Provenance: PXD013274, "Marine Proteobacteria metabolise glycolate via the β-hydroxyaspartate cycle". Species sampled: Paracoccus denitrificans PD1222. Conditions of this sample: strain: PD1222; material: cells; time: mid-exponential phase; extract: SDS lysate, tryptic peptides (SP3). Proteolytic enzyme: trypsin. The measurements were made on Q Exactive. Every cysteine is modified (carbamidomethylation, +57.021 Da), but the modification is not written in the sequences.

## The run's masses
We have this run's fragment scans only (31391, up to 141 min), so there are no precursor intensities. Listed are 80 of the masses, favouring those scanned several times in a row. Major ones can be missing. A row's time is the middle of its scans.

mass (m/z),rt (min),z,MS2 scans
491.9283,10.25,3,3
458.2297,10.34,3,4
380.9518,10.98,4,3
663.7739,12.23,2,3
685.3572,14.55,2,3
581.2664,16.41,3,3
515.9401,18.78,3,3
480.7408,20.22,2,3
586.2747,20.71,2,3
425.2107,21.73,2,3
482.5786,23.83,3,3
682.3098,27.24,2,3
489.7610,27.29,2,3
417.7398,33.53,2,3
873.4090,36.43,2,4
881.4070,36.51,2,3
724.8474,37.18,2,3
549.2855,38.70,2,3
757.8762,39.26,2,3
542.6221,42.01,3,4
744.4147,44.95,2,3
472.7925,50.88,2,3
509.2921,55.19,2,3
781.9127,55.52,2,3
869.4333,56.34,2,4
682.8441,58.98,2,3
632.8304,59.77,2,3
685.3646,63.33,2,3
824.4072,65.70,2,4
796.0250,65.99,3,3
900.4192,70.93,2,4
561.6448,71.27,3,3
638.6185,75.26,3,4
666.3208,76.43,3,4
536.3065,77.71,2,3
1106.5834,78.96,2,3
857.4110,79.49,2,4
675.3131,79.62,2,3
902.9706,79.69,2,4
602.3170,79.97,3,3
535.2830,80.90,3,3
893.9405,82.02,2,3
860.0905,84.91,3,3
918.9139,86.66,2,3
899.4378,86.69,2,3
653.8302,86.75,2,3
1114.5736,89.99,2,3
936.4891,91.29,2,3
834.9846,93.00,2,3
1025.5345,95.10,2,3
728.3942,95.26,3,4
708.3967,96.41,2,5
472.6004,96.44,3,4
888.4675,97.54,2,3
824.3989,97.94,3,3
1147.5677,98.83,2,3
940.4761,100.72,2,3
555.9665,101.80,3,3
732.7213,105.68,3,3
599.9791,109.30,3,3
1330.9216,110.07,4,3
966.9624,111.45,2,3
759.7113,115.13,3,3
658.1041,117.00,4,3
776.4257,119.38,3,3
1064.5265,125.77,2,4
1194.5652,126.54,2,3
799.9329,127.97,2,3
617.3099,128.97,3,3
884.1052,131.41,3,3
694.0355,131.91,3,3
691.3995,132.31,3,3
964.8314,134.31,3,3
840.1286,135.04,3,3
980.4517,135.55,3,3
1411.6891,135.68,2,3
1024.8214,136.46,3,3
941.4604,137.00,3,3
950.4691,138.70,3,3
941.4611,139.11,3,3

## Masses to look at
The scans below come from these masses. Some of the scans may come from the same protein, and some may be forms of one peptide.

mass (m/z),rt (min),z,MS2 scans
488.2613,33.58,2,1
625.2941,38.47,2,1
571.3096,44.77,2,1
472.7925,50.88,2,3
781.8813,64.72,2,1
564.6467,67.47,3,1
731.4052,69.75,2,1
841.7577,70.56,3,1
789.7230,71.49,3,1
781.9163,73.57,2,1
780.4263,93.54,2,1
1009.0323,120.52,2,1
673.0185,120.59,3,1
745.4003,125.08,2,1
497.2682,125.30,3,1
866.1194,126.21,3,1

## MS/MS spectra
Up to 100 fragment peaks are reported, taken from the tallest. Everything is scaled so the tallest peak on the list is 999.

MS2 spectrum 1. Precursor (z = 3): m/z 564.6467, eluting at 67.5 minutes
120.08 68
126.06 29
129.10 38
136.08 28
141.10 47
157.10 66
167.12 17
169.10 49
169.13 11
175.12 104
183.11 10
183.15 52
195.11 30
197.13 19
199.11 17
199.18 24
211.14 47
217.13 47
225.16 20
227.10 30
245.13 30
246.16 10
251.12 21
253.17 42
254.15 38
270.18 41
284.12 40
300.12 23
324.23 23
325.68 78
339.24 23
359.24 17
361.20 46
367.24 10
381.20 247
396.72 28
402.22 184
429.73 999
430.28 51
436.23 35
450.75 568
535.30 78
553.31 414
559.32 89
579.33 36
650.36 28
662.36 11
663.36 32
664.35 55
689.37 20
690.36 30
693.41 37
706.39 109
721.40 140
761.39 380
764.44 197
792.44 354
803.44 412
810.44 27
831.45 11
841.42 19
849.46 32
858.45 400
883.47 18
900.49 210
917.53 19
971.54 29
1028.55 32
Proposed sequence: LRPADPAAPPFEALAR
Estimated probability: 99%
From: Thiamine pyrimidine synthase (Pden_4039, A1B9B1)
Fragment matches:
y1 +R: 175.12
y2 +A: 246.16
y3 +L: 359.24
y4 +A: 430.28
y5 +E: 559.32
y6 +F: 706.39
y7 +P: 803.44
y7 2+: 402.22
y8 +P: 900.49
y8 2+: 450.75
y9 +A: 971.54
b5: 553.31
b6 +P: 650.36
b6 2+: 325.68
b7 +A: 721.40
b7 2+: 361.20
b8 +A: 792.44
b8 2+: 396.72
y6-NH3: 689.37
y8-NH3: 883.47
b2-NH3: 253.17
b5-H2O: 535.30
a7: 693.41
a8: 764.44
internal-PA-CO: 141.10
internal-PP-CO: 167.12
internal-PA: 169.10
internal-PP: 195.11
internal-PF-CO: 217.13
internal-PF: 245.13
internal-PAD: 284.12
imm(F): 120.08
Likely co-fragmented peptide: VGLPPEVFNR [z=2] - b2 157.10, b3 270.18, y3 436.23, y5 664.35, y6 761.39, y7 858.45, y9 1028.55

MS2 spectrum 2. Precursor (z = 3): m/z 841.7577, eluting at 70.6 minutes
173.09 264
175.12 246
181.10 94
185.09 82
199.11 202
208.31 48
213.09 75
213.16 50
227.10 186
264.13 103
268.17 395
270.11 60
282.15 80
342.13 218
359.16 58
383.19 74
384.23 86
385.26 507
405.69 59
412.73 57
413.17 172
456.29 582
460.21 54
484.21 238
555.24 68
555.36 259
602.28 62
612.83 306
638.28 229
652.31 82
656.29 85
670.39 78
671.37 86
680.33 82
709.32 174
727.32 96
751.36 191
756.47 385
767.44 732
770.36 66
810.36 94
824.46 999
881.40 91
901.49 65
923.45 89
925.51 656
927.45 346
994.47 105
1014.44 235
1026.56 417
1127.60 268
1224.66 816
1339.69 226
Proposed sequence: ATLPEDAAATATADPTTTGPDVAPLR
Estimated probability: 99%
From: Thiamine pyrimidine synthase (Pden_4039, A1B9B1)
Fragment matches:
y1 +R: 175.12
y3 +PL: 385.26
y4 +A: 456.29
y5 +V: 555.36
y6 +D: 670.39
y7 +P: 767.44
y7 2+: 384.23
y8 +G: 824.46
y8 2+: 412.73
y9 +T: 925.51
y10 +T: 1026.56
y11 +T: 1127.60
y12 +P: 1224.66
y12 2+: 612.83
y13 +D: 1339.69
b2 +AT: 173.09
b3-H2O: 268.17
b7-H2O: 680.33
b8-H2O: 751.36
b10-H2O: 923.45
internal-PT-H2O: 181.10
internal-DP-CO: 185.09
internal-PT: 199.11
internal-DP: 213.09
internal-PE: 227.10
internal-GPD: 270.11
internal-PED: 342.13
internal-ATAD: 359.16
internal-PDVA: 383.19
internal-PEDA: 413.17
internal-PEDAA: 484.21
internal-PEDAAA: 555.24

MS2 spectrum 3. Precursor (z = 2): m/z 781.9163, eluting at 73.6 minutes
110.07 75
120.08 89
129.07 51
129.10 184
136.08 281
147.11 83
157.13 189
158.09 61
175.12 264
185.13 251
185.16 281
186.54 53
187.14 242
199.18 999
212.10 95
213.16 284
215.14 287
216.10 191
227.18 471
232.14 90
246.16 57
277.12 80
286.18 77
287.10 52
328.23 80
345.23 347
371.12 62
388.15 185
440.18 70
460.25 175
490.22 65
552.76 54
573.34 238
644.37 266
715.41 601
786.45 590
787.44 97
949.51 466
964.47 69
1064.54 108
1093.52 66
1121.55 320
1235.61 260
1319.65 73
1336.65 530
Proposed sequence: LITNGDYAAALDVAR
Estimated probability: 99%
From: Methionine synthase (Pden_1935, A1B3D4)
Fragment matches:
y1 +R: 175.12
y2 +A: 246.16
y3 +V: 345.23
y4 +D: 460.25
y5 +L: 573.34
y6 +A: 644.37
y7 +A: 715.41
y8 +A: 786.45
y9 +Y: 949.51
y10 +D: 1064.54
y11 +G: 1121.55
y12 +N: 1235.61
y13 +T: 1336.65
b2 +LI: 227.18
b3 +T: 328.23
y1-NH3: 158.09
a2: 199.18
internal-AL-CO: 157.13
internal-AL: 185.13
internal-IT-CO: 187.14
internal-IT: 215.14
internal-TN: 216.10
internal-NGD: 287.10
internal-TNGD: 388.15
imm(Y): 136.08

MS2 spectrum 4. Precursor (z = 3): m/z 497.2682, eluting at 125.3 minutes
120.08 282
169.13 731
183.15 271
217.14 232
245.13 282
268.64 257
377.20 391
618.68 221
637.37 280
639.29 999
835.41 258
Proposed sequence: MILPLSPVFDAMR
Estimated probability: 90%
From: Methionine synthase (Pden_1935, A1B3D4)
Fragment matches:
y3 +AMR: 377.20
y5 +FD: 639.29
y7 +PV: 835.41
b2 +MI: 245.13
b6-H2O: 637.37
a2: 217.14
imm(F): 120.08

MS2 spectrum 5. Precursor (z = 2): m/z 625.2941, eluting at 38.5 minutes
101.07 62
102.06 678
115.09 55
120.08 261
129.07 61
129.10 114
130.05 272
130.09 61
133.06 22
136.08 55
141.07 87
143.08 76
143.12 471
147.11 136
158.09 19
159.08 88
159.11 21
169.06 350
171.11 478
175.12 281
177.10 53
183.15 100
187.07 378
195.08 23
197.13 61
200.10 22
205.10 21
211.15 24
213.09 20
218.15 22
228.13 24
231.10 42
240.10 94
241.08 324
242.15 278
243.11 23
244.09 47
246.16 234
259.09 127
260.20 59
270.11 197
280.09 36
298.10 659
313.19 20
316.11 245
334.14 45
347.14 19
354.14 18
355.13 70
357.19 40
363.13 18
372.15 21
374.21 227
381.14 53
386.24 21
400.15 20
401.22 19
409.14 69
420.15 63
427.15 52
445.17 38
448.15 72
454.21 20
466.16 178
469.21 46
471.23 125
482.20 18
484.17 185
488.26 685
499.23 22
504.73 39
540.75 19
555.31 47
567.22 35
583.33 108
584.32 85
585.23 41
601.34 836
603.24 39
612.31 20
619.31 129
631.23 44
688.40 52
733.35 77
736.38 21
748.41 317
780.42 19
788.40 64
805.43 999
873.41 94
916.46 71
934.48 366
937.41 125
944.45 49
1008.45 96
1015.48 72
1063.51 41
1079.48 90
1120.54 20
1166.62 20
Proposed sequence: EGEEGFLNQAR
Estimated probability: 99%
From: Methionine synthase (Pden_1935, A1B3D4)
Fragment matches:
y1 +R: 175.12
y2 +A: 246.16
y3 +Q: 374.21
y4 +N: 488.26
y5 +L: 601.34
y6 +F: 748.41
y7 +G: 805.43
y8 +E: 934.48
y9 +E: 1063.51
y10 +G: 1120.54
b2 +EG: 187.07
b3 +E: 316.11
y1-NH3: 158.09
y3-NH3: 357.19
y4-NH3: 471.23
y5-NH3: 584.32
y7-NH3: 788.40
y8-H2O: 916.46
b2-H2O: 169.06
b3-H2O: 298.10
b4-H2O: 427.15
b5-H2O: 484.17
b6-H2O: 631.23
a1: 102.06
a2: 159.08
internal-GF-CO: 177.10
internal-QA: 200.10
internal-GF: 205.10
internal-LN: 228.13
internal-EE-CO: 231.10
internal-EE-H2O: 241.08
internal-NQ: 243.11
internal-EE: 259.09
internal-EGF: 334.14
imm(Q): 101.07
imm(F): 120.08

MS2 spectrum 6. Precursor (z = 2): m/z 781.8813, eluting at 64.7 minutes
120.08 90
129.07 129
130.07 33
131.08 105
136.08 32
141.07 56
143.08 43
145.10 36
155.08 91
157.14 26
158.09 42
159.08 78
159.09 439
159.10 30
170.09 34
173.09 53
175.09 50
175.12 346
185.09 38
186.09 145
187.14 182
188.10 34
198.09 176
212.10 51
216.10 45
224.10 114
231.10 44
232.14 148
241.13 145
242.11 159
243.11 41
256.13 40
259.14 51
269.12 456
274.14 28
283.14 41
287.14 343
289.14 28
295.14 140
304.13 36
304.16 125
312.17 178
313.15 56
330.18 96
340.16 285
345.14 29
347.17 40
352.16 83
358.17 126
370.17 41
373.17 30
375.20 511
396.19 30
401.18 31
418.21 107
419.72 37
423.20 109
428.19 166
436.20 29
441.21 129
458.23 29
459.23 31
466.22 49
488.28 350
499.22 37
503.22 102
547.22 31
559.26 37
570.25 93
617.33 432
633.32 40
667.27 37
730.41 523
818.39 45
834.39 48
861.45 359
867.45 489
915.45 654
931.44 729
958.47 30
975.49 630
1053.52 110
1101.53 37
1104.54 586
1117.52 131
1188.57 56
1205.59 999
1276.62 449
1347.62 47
Proposed sequence: AGGTATENMLEIAER
Estimated probability: 99%
From: Methionine synthase (Pden_1935, A1B3D4)
Fragment matches:
y1 +R: 175.12
y2 +E: 304.16
y3 +A: 375.20
y4 +I: 488.28
y5 +E: 617.33
y6 +L: 730.41
y7 +M: 861.45
y8 +N: 975.49
y9 +E: 1104.54
y10 +T: 1205.59
y11 +A: 1276.62
b2 +AG: 129.07
b3 +G: 186.09
b4 +T: 287.14
b5 +A: 358.17
b6 +T: 459.23
b12: 1188.57
y8-NH3: 958.47
b4-H2O: 269.12
b5-H2O: 340.16
b6-H2O: 441.21
b7-H2O: 570.25
a3: 158.09
a4: 259.14
a5: 330.18
internal-TA-CO: 145.10
internal-TA-H2O: 155.08
internal-TA: 173.09
internal-GGT-H2O: 198.09
internal-GGT: 216.10
internal-TE: 231.10
internal-TAT-H2O: 256.13
internal-TAT: 274.14
Likely co-fragmented peptide: GTTWWPGQNVGM[Oxidation]GR [z=2] - b2 159.08, y2 232.14, y4 436.20, y8 834.39, y9 931.44, y10 1117.52

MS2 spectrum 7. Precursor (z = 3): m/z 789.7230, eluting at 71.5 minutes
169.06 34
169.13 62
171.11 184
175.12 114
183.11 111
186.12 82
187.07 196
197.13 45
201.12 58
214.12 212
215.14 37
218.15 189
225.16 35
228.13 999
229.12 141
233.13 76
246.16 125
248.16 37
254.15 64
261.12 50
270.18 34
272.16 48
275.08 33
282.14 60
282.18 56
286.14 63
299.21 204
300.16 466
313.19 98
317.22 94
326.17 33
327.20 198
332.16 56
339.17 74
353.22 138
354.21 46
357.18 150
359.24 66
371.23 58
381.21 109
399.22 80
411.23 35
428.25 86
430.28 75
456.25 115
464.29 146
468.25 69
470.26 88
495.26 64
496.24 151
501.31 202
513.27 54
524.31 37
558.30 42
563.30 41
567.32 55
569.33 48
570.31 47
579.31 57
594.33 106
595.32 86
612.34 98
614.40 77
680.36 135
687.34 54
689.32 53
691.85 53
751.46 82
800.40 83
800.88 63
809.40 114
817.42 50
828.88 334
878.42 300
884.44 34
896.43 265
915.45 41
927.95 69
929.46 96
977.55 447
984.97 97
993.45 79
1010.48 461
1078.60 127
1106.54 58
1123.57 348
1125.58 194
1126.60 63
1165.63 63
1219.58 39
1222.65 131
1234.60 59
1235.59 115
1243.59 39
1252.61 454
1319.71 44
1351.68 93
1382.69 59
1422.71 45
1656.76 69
Proposed sequence: EGLVNVVGGCCGSTPEHIAAIAR
Estimated probability: 99%
From: Methionine synthase (Pden_1935, A1B3D4)
Fragment matches:
y1 +R: 175.12
y2 +A: 246.16
y3 +I: 359.24
y4 +A: 430.28
y5 +A: 501.31
y6 +I: 614.40
y7 +H: 751.46
y9 +PE: 977.55
y10 +T: 1078.60
y11 +S: 1165.63
y12 +G: 1222.65
y13 +C: 1382.69
y13 2+: 691.85
y16 +GGC: 1656.76
y16 2+: 828.88
y17 2+ +V: 878.42
y18 2+ +V: 927.95
y19 2+ +N: 984.97
b2 +EG: 187.07
b3 +L: 300.16
b4 +V: 399.22
b5 +N: 513.27
b6 +V: 612.34
b2-H2O: 169.06
b3-H2O: 282.14
b4-H2O: 381.21
b5-H2O: 495.26
b5-NH3: 496.24
b6-H2O: 594.33
b6-NH3: 595.32
a3: 272.16
a4: 371.23
internal-VGG: 214.12
internal-GLV: 270.18
internal-GGC: 275.08
internal-STP: 286.14
internal-VNV: 313.19
internal-LVN: 327.20
Likely co-fragmented peptide: TFHAIWQSSGQPVELEAQSPR [z=3] - y5 558.30, b5 570.31, y6 687.34, b7 884.44, y8 929.46, b11 1243.59

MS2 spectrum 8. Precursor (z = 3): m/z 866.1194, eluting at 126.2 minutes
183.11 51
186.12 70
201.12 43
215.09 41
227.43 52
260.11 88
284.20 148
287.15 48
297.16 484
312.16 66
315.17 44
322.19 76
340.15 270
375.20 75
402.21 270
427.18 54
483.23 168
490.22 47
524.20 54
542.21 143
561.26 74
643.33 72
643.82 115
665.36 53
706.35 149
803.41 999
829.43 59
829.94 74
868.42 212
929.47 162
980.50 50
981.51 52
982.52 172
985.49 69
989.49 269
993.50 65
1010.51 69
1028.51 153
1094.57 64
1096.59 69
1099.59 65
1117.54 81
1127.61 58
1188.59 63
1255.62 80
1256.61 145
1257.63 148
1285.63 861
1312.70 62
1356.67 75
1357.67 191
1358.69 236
Proposed sequence: LGLVADDSLSGVALPAQWPGTEMLR
Estimated probability: 90%
From: Thiamine pyrimidine synthase (Pden_4039, A1B9B1)
Fragment matches:
y6: 706.35
y7 +P: 803.41
y7 2+: 402.21
y8 +W: 989.49
y9 +Q: 1117.54
y10 +A: 1188.59
y11 +P: 1285.63
y11 2+: 643.33
b3 +LGL: 284.20
b11: 1028.51
b12 +V: 1127.61
b11-H2O: 1010.51
a12: 1099.59
internal-SL-H2O: 183.11
internal-SL: 201.12
internal-PAQ: 297.16
internal-SGVA: 315.17
internal-PAQW: 483.23

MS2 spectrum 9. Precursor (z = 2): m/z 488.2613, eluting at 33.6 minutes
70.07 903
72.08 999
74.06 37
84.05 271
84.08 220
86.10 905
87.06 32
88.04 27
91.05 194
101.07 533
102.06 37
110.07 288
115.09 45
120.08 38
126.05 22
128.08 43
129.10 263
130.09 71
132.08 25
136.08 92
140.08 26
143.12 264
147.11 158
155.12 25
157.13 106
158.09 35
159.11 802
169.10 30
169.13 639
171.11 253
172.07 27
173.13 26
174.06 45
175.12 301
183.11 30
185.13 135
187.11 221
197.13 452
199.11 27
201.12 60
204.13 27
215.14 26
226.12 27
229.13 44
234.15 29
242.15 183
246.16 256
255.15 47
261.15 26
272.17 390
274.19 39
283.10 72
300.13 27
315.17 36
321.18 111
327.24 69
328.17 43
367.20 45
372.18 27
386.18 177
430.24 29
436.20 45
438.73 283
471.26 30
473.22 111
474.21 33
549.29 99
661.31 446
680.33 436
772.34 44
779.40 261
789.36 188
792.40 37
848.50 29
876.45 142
Proposed sequence: VPVMIDSSK
Estimated probability: 99%
From: Methionine synthase (Pden_1935, A1B3D4)
Fragment matches:
y1 +K: 147.11
y2 +S: 234.15
y3 +S: 321.18
y4 +D: 436.20
y5 +I: 549.29
y6 +M: 680.33
y7 +V: 779.40
y8 +P: 876.45
y8 2+: 438.73
b2 +VP: 197.13
y1-H2O: 129.10
y1-NH3: 130.09
a2: 169.13
internal-PVM: 328.17
imm(P): 70.07
imm(V): 72.08
imm(K-NH3): 84.08
imm(L/I): 86.10
imm(D): 88.04

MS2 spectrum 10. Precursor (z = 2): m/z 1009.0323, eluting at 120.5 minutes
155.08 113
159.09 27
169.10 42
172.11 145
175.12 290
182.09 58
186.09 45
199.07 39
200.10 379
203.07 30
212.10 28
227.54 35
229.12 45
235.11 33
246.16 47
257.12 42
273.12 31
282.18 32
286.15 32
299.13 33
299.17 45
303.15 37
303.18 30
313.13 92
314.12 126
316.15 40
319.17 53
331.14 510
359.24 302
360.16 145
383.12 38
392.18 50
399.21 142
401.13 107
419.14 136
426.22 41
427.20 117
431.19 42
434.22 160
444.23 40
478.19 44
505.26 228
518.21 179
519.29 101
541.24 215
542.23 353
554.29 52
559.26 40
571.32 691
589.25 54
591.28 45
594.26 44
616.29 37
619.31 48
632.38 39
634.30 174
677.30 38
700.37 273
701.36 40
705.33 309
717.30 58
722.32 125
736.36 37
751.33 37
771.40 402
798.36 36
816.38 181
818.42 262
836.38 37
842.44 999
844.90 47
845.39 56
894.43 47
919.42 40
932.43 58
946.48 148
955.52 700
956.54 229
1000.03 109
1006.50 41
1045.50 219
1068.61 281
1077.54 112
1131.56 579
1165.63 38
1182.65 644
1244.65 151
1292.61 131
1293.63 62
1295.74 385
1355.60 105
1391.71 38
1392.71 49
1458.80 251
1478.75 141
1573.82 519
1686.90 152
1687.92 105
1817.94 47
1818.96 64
Proposed sequence: QAMIDYLNLIAAEPDIAR
Estimated probability: 90%
From: Methionine synthase (Pden_1935, A1B3D4)
Fragment matches:
y1 +R: 175.12
y2 +A: 246.16
y3 +I: 359.24
y5 +PD: 571.32
y6 +E: 700.37
y7 +A: 771.40
y8 +A: 842.44
y9 +I: 955.52
y10 +L: 1068.61
y11 +N: 1182.65
y12 +L: 1295.74
y13 +Y: 1458.80
y14 +D: 1573.82
y15 +I: 1686.90
y16 +M: 1817.94
b2 +QA: 200.10
b3 +M: 331.14
b4 +I: 444.23
b5 +D: 559.26
b6 +Y: 722.32
y5-NH3: 554.29
y11-NH3: 1165.63
b2-H2O: 182.09
b3-H2O: 313.13
b3-NH3: 314.12
b4-H2O: 426.22
b4-NH3: 427.20
b5-H2O: 541.24
b5-NH3: 542.23
b8-NH3: 932.43
b9-NH3: 1045.50
a2: 172.11
a3: 303.15
precursor-H2O 2+: 1000.03
internal-ID: 229.12
internal-MID: 360.16
internal-IDY: 392.18

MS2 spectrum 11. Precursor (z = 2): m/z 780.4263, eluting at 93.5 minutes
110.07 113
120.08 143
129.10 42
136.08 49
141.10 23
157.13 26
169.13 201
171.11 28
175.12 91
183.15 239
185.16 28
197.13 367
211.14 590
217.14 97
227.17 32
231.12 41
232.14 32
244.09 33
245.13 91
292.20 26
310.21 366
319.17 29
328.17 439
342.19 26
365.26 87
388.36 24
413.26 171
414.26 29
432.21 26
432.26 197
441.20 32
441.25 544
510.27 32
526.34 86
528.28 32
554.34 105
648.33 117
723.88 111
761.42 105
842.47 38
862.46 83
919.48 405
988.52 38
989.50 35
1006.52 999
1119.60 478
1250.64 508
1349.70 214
Proposed sequence: LPVMISGTITDLSGR
Estimated probability: 99%
From: Methionine synthase (Pden_1935, A1B3D4)
Fragment matches:
y1 +R: 175.12
y2 +G: 232.14
y3 +S: 319.17
y4 +L: 432.26
y6 +TD: 648.33
y7 +I: 761.42
y8 +T: 862.46
y9 +G: 919.48
y10 +S: 1006.52
y11 +I: 1119.60
y12 +M: 1250.64
y13 +V: 1349.70
y14 2+ +P: 723.88
b2 +LP: 211.14
b3 +V: 310.21
b4 +M: 441.25
b5 +I: 554.34
b3-H2O: 292.20
a2: 183.15
a4: 413.26
a5: 526.34
internal-PV-CO: 169.13
internal-PV: 197.13
internal-MI-CO: 217.14
internal-VM: 231.12
internal-MI: 245.13
internal-PVM: 328.17
internal-PVMIS: 528.28

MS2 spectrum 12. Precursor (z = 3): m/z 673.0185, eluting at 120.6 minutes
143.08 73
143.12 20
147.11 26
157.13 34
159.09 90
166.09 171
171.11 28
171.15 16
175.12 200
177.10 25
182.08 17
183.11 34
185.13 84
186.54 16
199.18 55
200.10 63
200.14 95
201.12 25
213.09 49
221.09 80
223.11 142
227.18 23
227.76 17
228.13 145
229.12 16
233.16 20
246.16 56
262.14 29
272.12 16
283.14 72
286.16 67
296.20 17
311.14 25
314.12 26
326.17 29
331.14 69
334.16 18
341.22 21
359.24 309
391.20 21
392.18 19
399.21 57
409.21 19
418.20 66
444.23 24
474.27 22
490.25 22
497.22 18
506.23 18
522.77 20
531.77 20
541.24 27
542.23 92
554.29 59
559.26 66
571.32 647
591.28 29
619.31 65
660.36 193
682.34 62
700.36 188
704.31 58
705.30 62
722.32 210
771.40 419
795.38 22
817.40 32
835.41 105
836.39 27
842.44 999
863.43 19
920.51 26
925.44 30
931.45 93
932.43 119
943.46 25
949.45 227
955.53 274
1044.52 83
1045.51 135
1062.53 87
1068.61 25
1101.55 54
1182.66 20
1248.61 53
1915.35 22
Same neutral mass as scan 10, in a different charge state and at about the same time. The peaks in common include that scan's y3, y5, y6, y7, y8, y9, y10 and y11.
Proposed sequence: QAMIDYLNLIAAEPDIAR
Estimated probability: 99%
From: Methionine synthase (Pden_1935, A1B3D4)
Fragment matches:
y1 +R: 175.12
y2 +A: 246.16
y3 +I: 359.24
y4 +D: 474.27
y5 +P: 571.32
y5 2+: 286.16
y6 +E: 700.36
y7 +A: 771.40
y8 +A: 842.44
y9 +I: 955.53
y10 +L: 1068.61
y11 +N: 1182.66
b2 +QA: 200.10
b3 +M: 331.14
b4 +I: 444.23
b5 +D: 559.26
b6 +Y: 722.32
b7 +L: 835.41
b8 +N: 949.45
b9 +L: 1062.53
y5-NH3: 554.29
y6-H2O: 682.34
b3-NH3: 314.12
b5-H2O: 541.24
b5-NH3: 542.23
b6-H2O: 704.31
b6-NH3: 705.30
b7-H2O: 817.40
b8-H2O: 931.45
b8-NH3: 932.43
b9-H2O: 1044.52
b9-NH3: 1045.51
internal-AA: 143.08
internal-IA-CO: 157.13
internal-IA: 185.13
internal-LI-CO: 199.18
internal-LN-CO: 200.14
internal-PD: 213.09
internal-LI: 227.18
internal-LN: 228.13
internal-AAE: 272.12
internal-PDI: 326.17
internal-LNL: 341.22
internal-YLN: 391.20
internal-IDY: 392.18
internal-DYLN: 506.23

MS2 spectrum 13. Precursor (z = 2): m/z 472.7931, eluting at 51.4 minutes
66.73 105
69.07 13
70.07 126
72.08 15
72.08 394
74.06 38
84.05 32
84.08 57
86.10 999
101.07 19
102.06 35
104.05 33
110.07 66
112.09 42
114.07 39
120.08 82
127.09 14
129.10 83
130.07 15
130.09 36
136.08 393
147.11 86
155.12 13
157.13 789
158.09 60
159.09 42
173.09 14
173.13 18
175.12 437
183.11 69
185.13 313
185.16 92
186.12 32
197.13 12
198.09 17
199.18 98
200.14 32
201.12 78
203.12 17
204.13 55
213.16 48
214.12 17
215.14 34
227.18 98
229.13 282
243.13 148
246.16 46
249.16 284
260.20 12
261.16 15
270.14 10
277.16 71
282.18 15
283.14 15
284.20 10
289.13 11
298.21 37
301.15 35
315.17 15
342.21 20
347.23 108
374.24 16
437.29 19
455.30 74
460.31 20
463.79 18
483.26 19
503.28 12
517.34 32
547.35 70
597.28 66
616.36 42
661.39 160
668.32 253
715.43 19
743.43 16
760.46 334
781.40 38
Proposed sequence: AIVNSISLK
Estimated probability: 99%
From: Methionine synthase (Pden_1935, A1B3D4)
Fragment matches:
y1 +K: 147.11
y2 +L: 260.20
y3 +S: 347.23
y4 +I: 460.31
y5 +S: 547.35
y6 +N: 661.39
y7 +V: 760.46
b2 +AI: 185.13
b3 +V: 284.20
y1-H2O: 129.10
y1-NH3: 130.09
y7-NH3: 743.43
a2: 157.13
precursor-H2O 2+: 463.79
internal-SI-CO: 173.13
internal-SI-H2O: 183.11
internal-IV-CO: 185.16
internal-VN-CO: 186.12
internal-SI: 201.12
internal-IV: 213.16
internal-VN: 214.12
internal-VNS-H2O: 283.14
internal-VNS: 301.15
internal-NSI: 315.17
imm(V): 72.08
imm(K-NH3): 84.08
imm(L/I): 86.10

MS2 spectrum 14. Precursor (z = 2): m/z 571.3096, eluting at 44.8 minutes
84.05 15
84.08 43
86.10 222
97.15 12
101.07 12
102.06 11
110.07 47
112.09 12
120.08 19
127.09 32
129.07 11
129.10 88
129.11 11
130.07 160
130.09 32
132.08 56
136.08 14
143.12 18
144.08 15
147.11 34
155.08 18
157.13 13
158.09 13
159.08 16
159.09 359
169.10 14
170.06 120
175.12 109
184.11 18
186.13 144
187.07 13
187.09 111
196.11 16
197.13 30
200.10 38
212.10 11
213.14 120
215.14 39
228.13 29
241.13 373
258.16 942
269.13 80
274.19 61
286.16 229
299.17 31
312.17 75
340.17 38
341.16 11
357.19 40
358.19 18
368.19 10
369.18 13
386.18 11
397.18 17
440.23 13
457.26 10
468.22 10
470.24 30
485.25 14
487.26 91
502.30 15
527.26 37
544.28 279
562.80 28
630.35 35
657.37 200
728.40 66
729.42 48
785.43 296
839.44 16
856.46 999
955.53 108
Proposed sequence: WVAGALGPTNR
Estimated probability: 99%
From: Methionine synthase (Pden_1935, A1B3D4)
Fragment matches:
y1 +R: 175.12
y4 +PTN: 487.26
y5 +G: 544.28
y6 +L: 657.37
y7 +A: 728.40
y8 +G: 785.43
y9 +A: 856.46
y10 +V: 955.53
b2 +WV: 286.16
b3 +A: 357.19
b5 +GA: 485.25
y1-NH3: 158.09
y4-NH3: 470.24
y5-NH3: 527.26
y9-NH3: 839.44
a2: 258.16
a5: 457.26
precursor-NH3 2+: 562.80
internal-AG-CO: 101.07
internal-GP-CO: 127.09
internal-AG: 129.07
internal-GP: 155.08
internal-AGA: 200.10
internal-VAG: 228.13
internal-VAGA: 299.17
imm(L/I): 86.10
imm(R-NH3): 112.09
imm(W): 159.09

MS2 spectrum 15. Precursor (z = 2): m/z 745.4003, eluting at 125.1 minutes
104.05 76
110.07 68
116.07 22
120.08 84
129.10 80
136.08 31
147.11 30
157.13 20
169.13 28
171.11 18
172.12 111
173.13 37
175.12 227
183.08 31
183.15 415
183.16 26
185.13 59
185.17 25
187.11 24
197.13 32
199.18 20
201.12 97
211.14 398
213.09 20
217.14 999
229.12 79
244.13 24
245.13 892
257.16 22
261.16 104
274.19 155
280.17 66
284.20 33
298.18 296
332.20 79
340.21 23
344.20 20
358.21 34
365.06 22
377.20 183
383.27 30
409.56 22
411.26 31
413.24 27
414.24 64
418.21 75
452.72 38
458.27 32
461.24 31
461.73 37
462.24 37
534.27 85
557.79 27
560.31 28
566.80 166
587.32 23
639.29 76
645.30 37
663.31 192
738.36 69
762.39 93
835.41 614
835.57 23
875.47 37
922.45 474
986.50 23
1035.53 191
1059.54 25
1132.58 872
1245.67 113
The same neutral mass as scan 4, in a different charge state and at about the same time. The peaks in common include that scan's b2, y3, y5 and y7.
Proposed sequence: MILPLSPVFDAMR
Estimated probability: 99%
From: Methionine synthase (Pden_1935, A1B3D4)
Fragment matches:
y1 +R: 175.12
y3 +AM: 377.20
y5 +FD: 639.29
y6 +V: 738.36
y7 +P: 835.41
y7 2+: 418.21
y8 +S: 922.45
y8 2+: 461.73
y9 +L: 1035.53
y10 +P: 1132.58
y10 2+: 566.80
y11 +L: 1245.67
b2 +MI: 245.13
b3 +L: 358.21
y8-H2O 2+: 452.72
y10-H2O 2+: 557.79
b3-H2O: 340.21
a2: 217.14
internal-PV-CO: 169.13
internal-LS-CO: 173.13
internal-LP-CO: 183.15
internal-PV: 197.13
internal-LS: 201.12
internal-LP: 211.14
internal-PLS-H2O: 280.17
internal-PLS: 298.18
internal-PVF: 344.20
internal-LPLS: 411.26
imm(M): 104.05
imm(F): 120.08

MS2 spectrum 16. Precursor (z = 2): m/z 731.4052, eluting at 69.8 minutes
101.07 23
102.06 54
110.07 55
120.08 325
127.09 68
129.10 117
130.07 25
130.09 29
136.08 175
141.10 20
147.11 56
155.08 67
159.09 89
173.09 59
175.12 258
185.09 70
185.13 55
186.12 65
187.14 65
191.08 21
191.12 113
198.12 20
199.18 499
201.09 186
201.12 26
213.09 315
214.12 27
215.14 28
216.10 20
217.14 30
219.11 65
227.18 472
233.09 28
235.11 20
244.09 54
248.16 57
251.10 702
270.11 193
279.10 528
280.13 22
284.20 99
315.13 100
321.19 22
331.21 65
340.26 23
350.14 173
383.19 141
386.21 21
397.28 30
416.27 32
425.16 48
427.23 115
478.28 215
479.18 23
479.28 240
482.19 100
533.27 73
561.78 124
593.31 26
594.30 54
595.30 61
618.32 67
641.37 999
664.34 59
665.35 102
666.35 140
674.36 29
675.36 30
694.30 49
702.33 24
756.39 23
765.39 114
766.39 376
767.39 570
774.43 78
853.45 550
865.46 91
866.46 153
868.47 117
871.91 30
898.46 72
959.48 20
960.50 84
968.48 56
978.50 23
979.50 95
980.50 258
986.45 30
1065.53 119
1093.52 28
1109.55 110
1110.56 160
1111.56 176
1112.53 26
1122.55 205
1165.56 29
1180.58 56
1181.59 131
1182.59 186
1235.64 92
Proposed sequence: LILGPDPDPGALQR
Estimated probability: 99%
From: Thiamine pyrimidine synthase (Pden_4039, A1B9B1)
Fragment matches:
y1 +R: 175.12
y3 +LQ: 416.27
y6 +PGA: 641.37
y8 +PD: 853.45
y8 2+: 427.23
y9 +D: 968.48
y10 +P: 1065.53
y10 2+: 533.27
y11 +G: 1122.55
y11 2+: 561.78
y12 +L: 1235.64
y12 2+: 618.32
b2 +LI: 227.18
b3 +L: 340.26
b4 +G: 397.28
y13-NH3 2+: 666.35
a2: 199.18
internal-GPD: 270.11
internal-ILG: 284.20
internal-LGPD: 383.19
internal-PDPD: 425.16
imm(Q): 101.07

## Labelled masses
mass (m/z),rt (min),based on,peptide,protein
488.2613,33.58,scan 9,VPVMIDSSK,Methionine synthase (A1B3D4)
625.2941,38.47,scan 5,EGEEGFLNQAR,Methionine synthase (A1B3D4)
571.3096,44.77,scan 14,WVAGALGPTNR,Methionine synthase (A1B3D4)
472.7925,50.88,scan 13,AIVNSISLK,Methionine synthase (A1B3D4)
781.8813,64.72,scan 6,AGGTATENMLEIAER,Methionine synthase (A1B3D4)
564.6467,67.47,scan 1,LRPADPAAPPFEALAR,Thiamine pyrimidine synthase (A1B9B1)
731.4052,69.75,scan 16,LILGPDPDPGALQR,Thiamine pyrimidine synthase (A1B9B1)
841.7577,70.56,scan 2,ATLPEDAAATATADPTTTGPDVAPLR,Thiamine pyrimidine synthase (A1B9B1)
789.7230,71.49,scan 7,EGLVNVVGGCCGSTPEHIAAIAR,Methionine synthase (A1B3D4)
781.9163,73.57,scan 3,LITNGDYAAALDVAR,Methionine synthase (A1B3D4)
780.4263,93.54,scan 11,LPVMISGTITDLSGR,Methionine synthase (A1B3D4)
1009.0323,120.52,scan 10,QAMIDYLNLIAAEPDIAR,Methionine synthase (A1B3D4)
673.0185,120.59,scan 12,QAMIDYLNLIAAEPDIAR,Methionine synthase (A1B3D4)
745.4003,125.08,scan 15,MILPLSPVFDAMR,Methionine synthase (A1B3D4)
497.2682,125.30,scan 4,MILPLSPVFDAMR,Methionine synthase (A1B3D4)
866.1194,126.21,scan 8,LGLVADDSLSGVALPAQWPGTEMLR,Thiamine pyrimidine synthase (A1B9B1)

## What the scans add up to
- Scans 1, 2, 8 and 16: 4 peptides of Thiamine pyrimidine synthase (Pden_4039, A1B9B1). These scans cover residues 60-75, 149-173, 250-263 and 318-343 of its 343 residues.
- Scans 3, 4, 5, 6, 7, 9, 10, 11, 12, 13, 14 and 15: 10 peptides of Methionine synthase (Pden_1935, A1B3D4). These scans cover residues 1-13, 140-150, 219-233, 313-335, 386-400, 423-449, 464-483 and 639-653 of its 1250 residues.